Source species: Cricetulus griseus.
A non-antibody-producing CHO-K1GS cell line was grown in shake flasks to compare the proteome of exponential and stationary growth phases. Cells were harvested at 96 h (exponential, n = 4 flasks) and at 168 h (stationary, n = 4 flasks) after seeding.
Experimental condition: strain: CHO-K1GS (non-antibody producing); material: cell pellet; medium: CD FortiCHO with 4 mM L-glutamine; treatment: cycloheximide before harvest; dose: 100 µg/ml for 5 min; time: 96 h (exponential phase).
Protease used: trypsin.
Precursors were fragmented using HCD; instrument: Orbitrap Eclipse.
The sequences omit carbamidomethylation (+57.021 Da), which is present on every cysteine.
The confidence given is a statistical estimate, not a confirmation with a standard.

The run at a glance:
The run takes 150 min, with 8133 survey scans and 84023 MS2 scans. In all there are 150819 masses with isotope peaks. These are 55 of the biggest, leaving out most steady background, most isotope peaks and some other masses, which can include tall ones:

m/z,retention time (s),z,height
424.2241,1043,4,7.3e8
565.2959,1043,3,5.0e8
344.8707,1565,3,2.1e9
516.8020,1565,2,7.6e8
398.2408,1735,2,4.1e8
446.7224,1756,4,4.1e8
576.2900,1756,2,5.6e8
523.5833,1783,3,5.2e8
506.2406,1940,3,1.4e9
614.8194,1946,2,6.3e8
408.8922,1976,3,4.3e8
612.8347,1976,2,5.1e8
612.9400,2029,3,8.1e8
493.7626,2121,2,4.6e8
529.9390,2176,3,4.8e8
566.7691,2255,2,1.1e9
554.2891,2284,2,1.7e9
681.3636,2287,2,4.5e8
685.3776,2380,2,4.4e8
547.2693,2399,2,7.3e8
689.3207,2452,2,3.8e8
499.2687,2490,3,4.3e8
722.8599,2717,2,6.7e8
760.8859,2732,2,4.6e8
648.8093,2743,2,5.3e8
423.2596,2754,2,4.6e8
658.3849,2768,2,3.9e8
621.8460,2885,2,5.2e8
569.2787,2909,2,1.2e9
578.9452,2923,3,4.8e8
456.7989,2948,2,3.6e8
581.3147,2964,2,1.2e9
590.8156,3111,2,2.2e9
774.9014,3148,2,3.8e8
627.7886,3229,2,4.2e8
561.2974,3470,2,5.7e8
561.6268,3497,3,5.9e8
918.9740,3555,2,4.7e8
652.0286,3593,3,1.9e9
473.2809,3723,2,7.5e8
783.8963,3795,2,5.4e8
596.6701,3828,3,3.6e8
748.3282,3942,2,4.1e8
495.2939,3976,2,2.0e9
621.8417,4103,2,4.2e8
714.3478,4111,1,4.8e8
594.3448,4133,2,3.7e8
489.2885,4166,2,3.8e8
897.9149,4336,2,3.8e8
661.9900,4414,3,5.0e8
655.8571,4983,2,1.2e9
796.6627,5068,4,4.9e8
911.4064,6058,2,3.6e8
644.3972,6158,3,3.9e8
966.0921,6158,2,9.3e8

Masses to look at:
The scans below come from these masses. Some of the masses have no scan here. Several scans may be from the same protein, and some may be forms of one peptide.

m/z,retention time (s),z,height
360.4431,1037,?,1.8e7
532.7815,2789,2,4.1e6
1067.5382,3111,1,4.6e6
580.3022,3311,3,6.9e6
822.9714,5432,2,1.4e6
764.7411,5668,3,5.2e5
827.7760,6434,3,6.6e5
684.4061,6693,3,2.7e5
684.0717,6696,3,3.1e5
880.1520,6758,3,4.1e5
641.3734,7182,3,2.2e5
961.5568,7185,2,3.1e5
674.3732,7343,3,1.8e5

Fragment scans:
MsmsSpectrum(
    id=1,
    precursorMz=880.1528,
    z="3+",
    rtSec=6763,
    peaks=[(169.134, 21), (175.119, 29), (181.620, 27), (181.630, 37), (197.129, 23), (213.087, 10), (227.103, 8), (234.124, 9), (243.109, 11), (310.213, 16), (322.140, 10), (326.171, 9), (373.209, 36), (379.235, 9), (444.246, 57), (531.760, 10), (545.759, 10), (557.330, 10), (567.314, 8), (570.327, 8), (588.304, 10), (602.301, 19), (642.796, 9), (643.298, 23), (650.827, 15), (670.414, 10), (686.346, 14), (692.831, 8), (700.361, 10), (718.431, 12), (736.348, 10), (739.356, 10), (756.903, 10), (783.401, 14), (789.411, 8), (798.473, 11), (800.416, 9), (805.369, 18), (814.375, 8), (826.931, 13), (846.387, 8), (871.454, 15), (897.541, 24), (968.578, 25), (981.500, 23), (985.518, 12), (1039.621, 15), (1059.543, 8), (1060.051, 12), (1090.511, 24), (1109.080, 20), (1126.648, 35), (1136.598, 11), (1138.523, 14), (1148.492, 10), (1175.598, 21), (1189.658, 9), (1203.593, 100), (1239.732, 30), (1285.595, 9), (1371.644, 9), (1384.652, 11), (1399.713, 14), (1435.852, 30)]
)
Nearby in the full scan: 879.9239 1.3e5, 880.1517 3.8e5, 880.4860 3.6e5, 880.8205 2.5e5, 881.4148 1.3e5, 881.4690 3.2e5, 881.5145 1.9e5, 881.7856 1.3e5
Annotated peaks:
- y3, 373.209
- y4, 444.246
- y5, 557.330
- y6, 670.414
- y7, 798.473
- y8, 897.541
- y9, 968.578
- y10, 1039.621
- y11, 1126.648
- y12, 1239.732
- y14, 1435.852
- y14++, 718.431
- b8, 846.387
- b10, 1090.511
- b10++, 545.759
- b11, 1203.593
- b11++, 602.301
- b12++, 650.827
- b13, 1399.713
- b13++, 700.361
- b14++, 756.903
- b15++, 800.416
- b17++, 871.454
- b16-H2O++, 826.931
- a2, 234.124
- a11, 1175.598
- int. PV-CO, 169.134
- int. PV, 197.129
- int. EP, 227.103
- int. AGN, 243.109
- int. IPV, 310.213
Peptide: NFGAGNREPFIPVLSAAVQLIAPEK [very high]
Source protein: HEAT repeat-containing protein 1 (Heatr1, A0A8C2MP98)

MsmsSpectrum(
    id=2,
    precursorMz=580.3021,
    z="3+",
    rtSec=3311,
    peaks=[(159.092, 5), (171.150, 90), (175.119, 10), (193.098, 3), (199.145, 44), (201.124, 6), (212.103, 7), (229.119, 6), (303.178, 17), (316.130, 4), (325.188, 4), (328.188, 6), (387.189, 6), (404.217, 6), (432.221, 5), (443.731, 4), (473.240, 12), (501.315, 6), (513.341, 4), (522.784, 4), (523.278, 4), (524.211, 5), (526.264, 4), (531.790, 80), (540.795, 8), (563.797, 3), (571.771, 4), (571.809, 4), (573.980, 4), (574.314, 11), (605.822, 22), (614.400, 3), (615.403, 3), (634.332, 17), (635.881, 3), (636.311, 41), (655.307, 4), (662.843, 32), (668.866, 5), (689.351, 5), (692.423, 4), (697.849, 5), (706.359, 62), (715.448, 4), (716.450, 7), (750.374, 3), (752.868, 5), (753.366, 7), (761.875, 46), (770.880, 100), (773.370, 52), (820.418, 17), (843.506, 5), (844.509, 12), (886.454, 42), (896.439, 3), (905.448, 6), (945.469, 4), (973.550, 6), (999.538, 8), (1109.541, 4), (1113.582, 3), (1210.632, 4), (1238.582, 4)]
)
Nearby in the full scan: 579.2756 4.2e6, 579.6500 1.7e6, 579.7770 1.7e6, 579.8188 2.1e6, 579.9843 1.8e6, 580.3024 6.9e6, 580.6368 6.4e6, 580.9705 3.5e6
Annotated peaks:
- y1, 175.119
- y2, 303.178
- y3, 432.221
- y5, 636.311
- y6, 773.370
- y6++, 387.189
- y7, 886.454
- y7++, 443.731
- y8, 999.538
- y9, 1113.582
- y10, 1210.632
- y10++, 605.822
- y11++, 634.332
- y12++, 662.843
- y13++, 706.359
- y14++, 770.880
- y15++, 820.418
- b2, 199.145
- b3, 328.188
- y13-NH3++, 697.849
- y14-H2O++, 761.875
- a2, 171.150
- int. VE-CO, 201.124
- int. PN, 212.103
- int. VE, 229.119
- int. PNI, 325.188
Peptide: VVESGGPNILHGFEQR [very high]
Source protein: HEAT repeat-containing protein 1 (Heatr1, A0A8C2MP98)
Likely also present: WEQTLGAVVR (2+), giving b2 316.130, y5 501.315, y6 614.400, y7 715.448, y8 843.506

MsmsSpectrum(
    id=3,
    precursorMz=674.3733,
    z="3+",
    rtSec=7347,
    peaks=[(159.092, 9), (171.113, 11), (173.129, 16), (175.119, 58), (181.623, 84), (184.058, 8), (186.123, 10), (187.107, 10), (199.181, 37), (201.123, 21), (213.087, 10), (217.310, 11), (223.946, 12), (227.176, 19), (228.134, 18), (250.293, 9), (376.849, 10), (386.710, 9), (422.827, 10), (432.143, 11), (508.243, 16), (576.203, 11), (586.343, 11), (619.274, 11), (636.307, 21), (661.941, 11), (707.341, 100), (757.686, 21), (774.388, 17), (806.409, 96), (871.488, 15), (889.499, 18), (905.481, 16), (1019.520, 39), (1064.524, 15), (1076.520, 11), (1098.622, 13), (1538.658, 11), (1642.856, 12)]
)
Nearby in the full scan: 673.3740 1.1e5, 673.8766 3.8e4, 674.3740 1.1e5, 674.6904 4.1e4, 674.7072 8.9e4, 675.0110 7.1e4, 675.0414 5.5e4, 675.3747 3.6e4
Annotated peaks:
- y4, 508.243
- y5, 636.307
- y6, 707.341
- y7, 806.409
- y8, 905.481
- y9, 1019.520
- b2, 227.176
- b8, 889.499
- y5-NH3, 619.274
- b8-H2O, 871.488
- b10-H2O, 1098.622
- a2, 199.181
- int. LG, 171.113
- int. TV-CO, 173.129
- int. TV, 201.123
- int. IN, 228.134
Peptide: LLETVLGYINVVAQTMEK [high]
Source protein: HEAT repeat-containing protein 1 (Heatr1, A0A8C2MP98)

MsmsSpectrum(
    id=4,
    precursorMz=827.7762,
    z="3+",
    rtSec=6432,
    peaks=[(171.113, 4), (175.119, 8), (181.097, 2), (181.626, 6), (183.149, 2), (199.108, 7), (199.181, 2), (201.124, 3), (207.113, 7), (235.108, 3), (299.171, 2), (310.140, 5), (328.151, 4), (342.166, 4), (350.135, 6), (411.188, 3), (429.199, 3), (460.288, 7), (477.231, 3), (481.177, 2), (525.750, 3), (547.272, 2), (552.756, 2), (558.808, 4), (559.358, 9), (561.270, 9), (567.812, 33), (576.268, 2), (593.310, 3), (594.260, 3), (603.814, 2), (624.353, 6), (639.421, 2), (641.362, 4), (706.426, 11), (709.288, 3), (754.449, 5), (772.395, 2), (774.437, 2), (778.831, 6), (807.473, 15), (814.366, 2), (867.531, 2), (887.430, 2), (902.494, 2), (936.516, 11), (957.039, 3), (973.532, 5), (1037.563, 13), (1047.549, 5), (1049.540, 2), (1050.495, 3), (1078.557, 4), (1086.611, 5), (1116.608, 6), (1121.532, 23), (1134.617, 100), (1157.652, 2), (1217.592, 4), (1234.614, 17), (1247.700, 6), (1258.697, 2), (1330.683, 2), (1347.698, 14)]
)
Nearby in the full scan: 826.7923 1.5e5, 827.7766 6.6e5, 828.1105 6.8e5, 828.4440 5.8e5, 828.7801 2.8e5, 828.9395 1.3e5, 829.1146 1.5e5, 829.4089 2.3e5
Annotated peaks:
- y1, 175.119
- y4, 460.288
- y5, 559.358
- y6, 706.426
- y7, 807.473
- y8, 936.516
- y9, 1037.563
- y10, 1134.617
- y10++, 567.812
- y11, 1247.700
- y11++, 624.353
- b2, 235.108
- b3, 350.135
- b4, 481.177
- b5, 594.260
- b6, 709.288
- b9, 1050.495
- b9++, 525.750
- b10, 1121.532
- b10++, 561.270
- b11, 1234.614
- b12, 1347.698
- y10-H2O, 1116.608
- y10-H2O++, 558.808
- b10-NH3++, 552.756
- b11-NH3, 1217.592
- b12-NH3, 1330.683
- a2, 207.113
- int. PT-CO, 171.113
- int. PT-H2O, 181.097
- int. PT, 199.108
- int. NAL, 299.171
- int. PTE-H2O, 310.140
- int. PTE, 328.151
- int. PTET, 429.199
- int. ETFV, 477.231
- int. PTETF, 576.268
Peptide: AYDMLDKVNALLPTETFVSVVR [very high]
Source protein: HEAT repeat-containing protein 1 (Heatr1, A0A8C2MP98)

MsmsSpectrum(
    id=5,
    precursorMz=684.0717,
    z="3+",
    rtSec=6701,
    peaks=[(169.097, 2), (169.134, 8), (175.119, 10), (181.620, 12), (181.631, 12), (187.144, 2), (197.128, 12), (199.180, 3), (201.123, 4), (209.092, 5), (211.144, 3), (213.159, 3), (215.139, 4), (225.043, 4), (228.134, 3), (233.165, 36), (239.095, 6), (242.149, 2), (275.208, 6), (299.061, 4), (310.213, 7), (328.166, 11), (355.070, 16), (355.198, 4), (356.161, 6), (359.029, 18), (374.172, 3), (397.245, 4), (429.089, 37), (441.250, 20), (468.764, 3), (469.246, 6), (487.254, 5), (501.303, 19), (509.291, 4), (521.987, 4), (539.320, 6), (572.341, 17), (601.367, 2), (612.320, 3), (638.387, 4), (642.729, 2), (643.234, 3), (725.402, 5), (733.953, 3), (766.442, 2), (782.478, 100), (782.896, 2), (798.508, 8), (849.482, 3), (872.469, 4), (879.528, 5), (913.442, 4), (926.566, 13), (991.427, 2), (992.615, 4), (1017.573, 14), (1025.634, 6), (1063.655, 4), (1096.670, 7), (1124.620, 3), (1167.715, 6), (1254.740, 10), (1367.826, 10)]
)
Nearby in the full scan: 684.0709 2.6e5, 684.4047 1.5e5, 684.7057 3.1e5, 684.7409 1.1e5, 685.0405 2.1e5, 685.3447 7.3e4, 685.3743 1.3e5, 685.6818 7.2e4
Annotated peaks:
- y2, 275.208
- y4, 501.303
- y5, 572.341
- y7, 798.508
- y8, 926.566
- y9, 1025.634
- y10, 1096.670
- y11, 1167.715
- y12, 1254.740
- y13, 1367.826
- y14++, 733.953
- y15++, 782.478
- b3, 374.172
- b4, 487.254
- y4-H2O++, 242.149
- b2-H2O, 209.092
- b3-H2O, 356.161
- b4-H2O, 469.246
- int. AP, 169.097
- int. PV-CO, 169.134
- int. PV, 197.128
- int. LS, 201.123
- int. IP, 211.144
- int. VL, 213.159
- int. VQ, 228.134
- int. IPV, 310.213
- int. PEK, 355.198
- int. PVLS, 397.245
- int. PVLSAA, 539.320
Peptide: EPFIPVLSAAVQLIAPEKK [very high]
Source protein: HEAT repeat-containing protein 1 (Heatr1, A0A8C2MP98)

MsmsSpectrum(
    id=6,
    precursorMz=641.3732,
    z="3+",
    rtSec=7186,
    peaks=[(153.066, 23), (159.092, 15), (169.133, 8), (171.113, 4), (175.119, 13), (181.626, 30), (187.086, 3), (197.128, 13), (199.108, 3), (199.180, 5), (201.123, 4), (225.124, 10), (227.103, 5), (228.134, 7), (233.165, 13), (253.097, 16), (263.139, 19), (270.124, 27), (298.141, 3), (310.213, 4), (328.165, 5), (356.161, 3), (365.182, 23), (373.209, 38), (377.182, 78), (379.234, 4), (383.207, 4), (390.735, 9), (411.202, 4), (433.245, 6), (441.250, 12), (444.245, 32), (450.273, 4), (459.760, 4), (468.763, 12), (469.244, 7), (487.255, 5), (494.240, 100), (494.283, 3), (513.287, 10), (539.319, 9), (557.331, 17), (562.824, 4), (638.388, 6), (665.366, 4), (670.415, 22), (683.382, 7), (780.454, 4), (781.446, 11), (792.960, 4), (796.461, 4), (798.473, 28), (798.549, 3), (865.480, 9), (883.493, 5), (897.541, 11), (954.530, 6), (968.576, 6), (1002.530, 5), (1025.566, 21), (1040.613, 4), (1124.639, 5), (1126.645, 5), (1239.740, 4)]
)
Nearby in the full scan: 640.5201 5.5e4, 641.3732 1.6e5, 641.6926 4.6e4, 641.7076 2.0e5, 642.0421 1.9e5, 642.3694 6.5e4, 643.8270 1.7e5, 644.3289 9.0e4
Compared with scan 5, this peptide measures about 128.10 Da lighter. Recurring here: scan 5's b4. Moved by the same mass: scan 5's y4 to 373.209 (y3 here), y5 to 444.245 (y4 here), y7 to 670.415 (y6 here), y8 to 798.473 (y7 here), y9 to 897.541 (y8 here).
Annotated peaks:
- y3, 373.209
- y4, 444.245
- y5, 557.331
- y6, 670.415
- y7, 798.473
- y8, 897.541
- y9, 968.576
- y11, 1126.645
- y12, 1239.740
- b2, 227.103
- b4, 487.255
- b6, 683.382
- b7, 796.461
- b8, 883.493
- b9, 954.530
- b10, 1025.566
- b11, 1124.639
- y5-H2O, 539.319
- y7-NH3, 781.446
- y7-H2O++, 390.735
- b3-H2O, 356.161
- b4-H2O, 469.244
- b6-H2O, 665.366
- b8-H2O, 865.480
- a2, 199.108
- int. APE, 298.141
- int. IPV, 310.213
Peptide: EPFIPVLSAAVQLIAPEK [very high]
Source protein: HEAT repeat-containing protein 1 (Heatr1, A0A8C2MP98)

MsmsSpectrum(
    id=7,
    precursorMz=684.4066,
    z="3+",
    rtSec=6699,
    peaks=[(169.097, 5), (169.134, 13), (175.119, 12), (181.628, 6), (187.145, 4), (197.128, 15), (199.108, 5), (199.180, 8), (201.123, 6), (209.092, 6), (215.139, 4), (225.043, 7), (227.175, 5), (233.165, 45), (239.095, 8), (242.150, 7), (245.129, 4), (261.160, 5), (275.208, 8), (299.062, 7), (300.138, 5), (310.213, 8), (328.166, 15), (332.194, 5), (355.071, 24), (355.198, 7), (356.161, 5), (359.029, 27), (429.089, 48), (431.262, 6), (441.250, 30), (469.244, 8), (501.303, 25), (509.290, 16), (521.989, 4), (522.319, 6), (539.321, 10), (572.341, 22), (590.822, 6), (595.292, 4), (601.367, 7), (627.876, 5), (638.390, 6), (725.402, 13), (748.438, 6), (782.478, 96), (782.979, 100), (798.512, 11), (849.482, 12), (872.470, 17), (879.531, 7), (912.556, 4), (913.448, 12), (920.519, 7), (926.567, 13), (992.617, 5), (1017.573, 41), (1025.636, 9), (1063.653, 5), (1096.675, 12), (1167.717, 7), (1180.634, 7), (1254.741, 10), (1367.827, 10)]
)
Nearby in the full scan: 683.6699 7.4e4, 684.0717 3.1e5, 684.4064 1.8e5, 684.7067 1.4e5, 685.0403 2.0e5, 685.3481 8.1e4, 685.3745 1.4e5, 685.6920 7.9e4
Annotated peaks:
- y2, 275.208
- y4, 501.303
- y5, 572.341
- y7, 798.512
- y8, 926.567
- y9, 1025.636
- y10, 1096.675
- y11, 1167.717
- y12, 1254.741
- y12++, 627.876
- y13, 1367.827
- y15++, 782.478
- y17++, 912.556
- y4-H2O++, 242.150
- b2-H2O, 209.092
- b3-H2O, 356.161
- b4-H2O, 469.244
- a2, 199.108
- int. IPV, 310.213
- int. PEK, 355.198
- int. PVLSAA, 539.321
- y15++ isotope, 782.979
Peptide: EPFIPVLSAAVQLIAPEKK selected as M+1 [very high]
Source protein: HEAT repeat-containing protein 1 (Heatr1, A0A8C2MP98)

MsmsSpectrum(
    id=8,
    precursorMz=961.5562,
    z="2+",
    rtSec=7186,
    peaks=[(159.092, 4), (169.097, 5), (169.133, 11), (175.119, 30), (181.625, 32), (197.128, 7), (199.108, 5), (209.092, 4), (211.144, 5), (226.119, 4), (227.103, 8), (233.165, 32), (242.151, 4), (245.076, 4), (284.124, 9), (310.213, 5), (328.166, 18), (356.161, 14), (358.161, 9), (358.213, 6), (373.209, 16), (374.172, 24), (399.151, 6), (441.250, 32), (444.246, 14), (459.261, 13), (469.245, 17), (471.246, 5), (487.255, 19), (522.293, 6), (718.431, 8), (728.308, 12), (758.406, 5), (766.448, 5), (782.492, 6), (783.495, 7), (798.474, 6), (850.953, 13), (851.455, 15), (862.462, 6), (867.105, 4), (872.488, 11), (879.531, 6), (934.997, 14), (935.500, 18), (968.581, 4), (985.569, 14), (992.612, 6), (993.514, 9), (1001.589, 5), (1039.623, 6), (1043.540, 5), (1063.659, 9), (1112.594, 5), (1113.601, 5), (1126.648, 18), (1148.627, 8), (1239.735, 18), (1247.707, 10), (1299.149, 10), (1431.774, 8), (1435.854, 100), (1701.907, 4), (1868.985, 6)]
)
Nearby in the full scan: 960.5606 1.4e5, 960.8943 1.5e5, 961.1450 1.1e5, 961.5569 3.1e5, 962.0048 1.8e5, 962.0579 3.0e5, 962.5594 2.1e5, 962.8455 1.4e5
Same neutral mass as scan 6, at another charge and at about the same time. Recurring here: that scan's b2, b4, y3, y4, y7, y9, y11 and y12.
Annotated peaks:
- y3, 373.209
- y4, 444.246
- y7, 798.474
- y9, 968.581
- y10, 1039.623
- y11, 1126.648
- y12, 1239.735
- y14, 1435.854
- y14++, 718.431
- b2, 227.103
- b3, 374.172
- b4, 487.255
- y8-H2O, 879.531
- b2-H2O, 209.092
- b3-H2O, 356.161
- b4-H2O, 469.245
- a2, 199.108
- a4, 459.261
- int. AAV, 242.151
- int. IPV, 310.213
- int. PFI, 358.213
Peptide: EPFIPVLSAAVQLIAPEK [very high]
Source protein: HEAT repeat-containing protein 1 (Heatr1, A0A8C2MP98)

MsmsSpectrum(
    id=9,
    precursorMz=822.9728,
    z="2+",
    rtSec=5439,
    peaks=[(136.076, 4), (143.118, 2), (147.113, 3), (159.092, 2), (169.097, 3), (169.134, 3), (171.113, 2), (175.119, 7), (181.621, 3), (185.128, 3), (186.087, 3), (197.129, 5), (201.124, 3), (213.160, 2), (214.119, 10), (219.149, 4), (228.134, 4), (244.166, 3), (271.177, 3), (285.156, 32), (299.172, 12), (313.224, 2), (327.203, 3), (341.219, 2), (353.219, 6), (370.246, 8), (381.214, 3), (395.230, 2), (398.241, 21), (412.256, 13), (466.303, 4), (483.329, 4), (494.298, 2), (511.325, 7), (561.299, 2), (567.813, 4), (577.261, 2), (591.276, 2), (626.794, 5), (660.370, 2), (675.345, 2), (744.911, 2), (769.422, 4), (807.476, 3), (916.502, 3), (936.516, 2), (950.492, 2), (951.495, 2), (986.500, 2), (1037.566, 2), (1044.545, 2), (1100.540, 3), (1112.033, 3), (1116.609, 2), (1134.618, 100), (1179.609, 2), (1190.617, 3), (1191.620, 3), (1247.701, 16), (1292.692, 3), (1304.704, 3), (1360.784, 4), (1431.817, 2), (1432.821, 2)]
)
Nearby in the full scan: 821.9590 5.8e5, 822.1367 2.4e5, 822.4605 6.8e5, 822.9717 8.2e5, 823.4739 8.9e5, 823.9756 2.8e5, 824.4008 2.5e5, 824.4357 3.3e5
Against scan 4, the neutral mass is about 836.38 Da lighter. The peaks in common include that scan's y1, y7, y8, y9, y10, y10++ and y11. Shifted by that mass: scan 4's b9 to 214.119 (b2 here), b10 to 285.156 (b3 here), b11 to 398.241 (b4 here), b12 to 511.325 (b5 here).
Annotated peaks:
- y1, 175.119
- y7, 807.476
- y8, 936.516
- y9, 1037.566
- y10, 1134.618
- y10++, 567.813
- y11, 1247.701
- y12, 1360.784
- y13, 1431.817
- b2, 214.119
- b3, 285.156
- b4, 398.241
- b5, 511.325
- y10-H2O, 1116.609
- b4-NH3, 381.214
- b5-NH3, 494.298
- a4, 370.246
- a5, 483.329
- int. AL, 185.128
- int. NA, 186.087
- int. NAL, 299.172
- int. NALL, 412.256
- y13 isotope, 1432.821
Peptide: VNALLPTETFVSVVR [very high]
Source protein: HEAT repeat-containing protein 1 (Heatr1, A0A8C2MP98)

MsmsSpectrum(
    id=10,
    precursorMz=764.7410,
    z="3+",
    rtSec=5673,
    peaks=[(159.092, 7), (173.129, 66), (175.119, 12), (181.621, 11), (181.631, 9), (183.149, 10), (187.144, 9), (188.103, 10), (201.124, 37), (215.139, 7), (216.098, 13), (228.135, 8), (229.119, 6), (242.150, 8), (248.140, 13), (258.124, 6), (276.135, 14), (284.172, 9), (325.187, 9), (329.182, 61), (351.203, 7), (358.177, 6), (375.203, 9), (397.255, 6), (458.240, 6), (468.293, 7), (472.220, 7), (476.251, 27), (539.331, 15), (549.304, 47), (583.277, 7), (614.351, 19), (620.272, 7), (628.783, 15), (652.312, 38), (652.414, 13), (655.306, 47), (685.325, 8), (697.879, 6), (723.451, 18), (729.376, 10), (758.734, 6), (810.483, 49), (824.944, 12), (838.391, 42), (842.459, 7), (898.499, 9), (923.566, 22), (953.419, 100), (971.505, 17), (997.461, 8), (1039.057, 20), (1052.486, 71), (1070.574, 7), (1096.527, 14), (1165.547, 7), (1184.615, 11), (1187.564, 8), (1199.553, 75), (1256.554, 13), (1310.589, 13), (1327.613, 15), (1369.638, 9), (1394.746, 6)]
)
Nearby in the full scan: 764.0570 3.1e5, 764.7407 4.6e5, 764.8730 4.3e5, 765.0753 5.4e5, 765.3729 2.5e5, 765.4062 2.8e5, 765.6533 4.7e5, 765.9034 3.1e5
Annotated peaks:
- y2, 284.172
- y3, 397.255
- y4, 468.293
- y5, 539.331
- y6, 652.414
- y7, 723.451
- y8, 810.483
- y9, 923.566
- y15++, 824.944
- y19++, 1039.057
- b2, 216.098
- b9, 997.461
- b10, 1096.527
- b11, 1256.554
- b11++, 628.783
- b12, 1369.638
- b12++, 685.325
- b11-NH3++, 620.272
- a2, 188.103
- precursor-H2O+++, 758.734
Peptide: NTSELVHSEVCLLSALAALHK [very high]
Source protein: HEAT repeat-containing protein 1 (Heatr1, A0A8C2MP98)

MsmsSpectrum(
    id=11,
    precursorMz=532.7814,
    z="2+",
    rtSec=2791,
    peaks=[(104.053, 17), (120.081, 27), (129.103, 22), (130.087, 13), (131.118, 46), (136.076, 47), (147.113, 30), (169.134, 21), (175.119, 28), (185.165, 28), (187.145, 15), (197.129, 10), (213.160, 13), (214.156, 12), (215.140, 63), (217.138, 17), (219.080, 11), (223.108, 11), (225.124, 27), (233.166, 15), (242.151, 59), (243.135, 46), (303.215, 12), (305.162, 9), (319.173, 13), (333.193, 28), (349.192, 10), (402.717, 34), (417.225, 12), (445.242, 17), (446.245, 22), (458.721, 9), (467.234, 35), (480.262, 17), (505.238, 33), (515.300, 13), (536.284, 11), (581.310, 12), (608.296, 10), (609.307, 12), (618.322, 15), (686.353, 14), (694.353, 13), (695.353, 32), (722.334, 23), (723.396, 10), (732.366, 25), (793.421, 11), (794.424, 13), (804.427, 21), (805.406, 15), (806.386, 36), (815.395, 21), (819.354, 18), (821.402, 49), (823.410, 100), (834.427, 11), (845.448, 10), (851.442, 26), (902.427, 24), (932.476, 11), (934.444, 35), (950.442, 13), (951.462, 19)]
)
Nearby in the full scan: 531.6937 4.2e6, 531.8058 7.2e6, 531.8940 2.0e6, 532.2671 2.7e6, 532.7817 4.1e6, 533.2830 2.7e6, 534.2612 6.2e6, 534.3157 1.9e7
Annotated peaks:
- y1, 147.113
- y2, 333.193
- y3, 480.262
- y4, 581.310
- y5, 695.353
- y6, 823.410
- y7, 951.462
- b2, 242.151
- b6, 732.366
- y1-H2O, 129.103
- y1-NH3, 130.087
- y6-H2O, 805.406
- y6-NH3, 806.386
- y7-NH3, 934.444
- b2-NH3, 225.124
- a2, 214.156
- Imm-F, 120.081
Peptide: LQQNTFWK [very high]
Source protein: HEAT repeat-containing protein 1 (Heatr1, A0A8C2MP98)
Likely also present: LEVNMQAMK (2+), giving b2 243.135, y3 349.192, y5 608.296, y6 722.334, y7 821.402, y8 950.442

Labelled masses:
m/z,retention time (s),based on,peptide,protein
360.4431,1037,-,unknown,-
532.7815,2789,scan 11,LQQNTFWK,Heatr1
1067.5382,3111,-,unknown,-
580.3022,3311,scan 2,VVESGGPNILHGFEQR,Heatr1
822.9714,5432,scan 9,VNALLPTETFVSVVR,Heatr1
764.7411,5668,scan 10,NTSELVHSEVCLLSALAALHK,Heatr1
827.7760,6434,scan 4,AYDMLDKVNALLPTETFVSVVR,Heatr1
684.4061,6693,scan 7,EPFIPVLSAAVQLIAPEKK selected as M+1,Heatr1
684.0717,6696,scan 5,EPFIPVLSAAVQLIAPEKK,Heatr1
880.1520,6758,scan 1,NFGAGNREPFIPVLSAAVQLIAPEK,Heatr1
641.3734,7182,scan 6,EPFIPVLSAAVQLIAPEK,Heatr1
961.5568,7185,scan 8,EPFIPVLSAAVQLIAPEK,Heatr1
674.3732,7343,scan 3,LLETVLGYINVVAQTMEK,Heatr1

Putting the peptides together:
- Scans 1, 2, 3, 4, 5, 6, 7, 8, 9, 10 and 11: 9 peptides of HEAT repeat-containing protein 1 (Heatr1, A0A8C2MP98). These scans cover residues 1533-1566, 1583-1604, 1626-1633, 1679-1704 and 1745-1765 of its 2143 residues.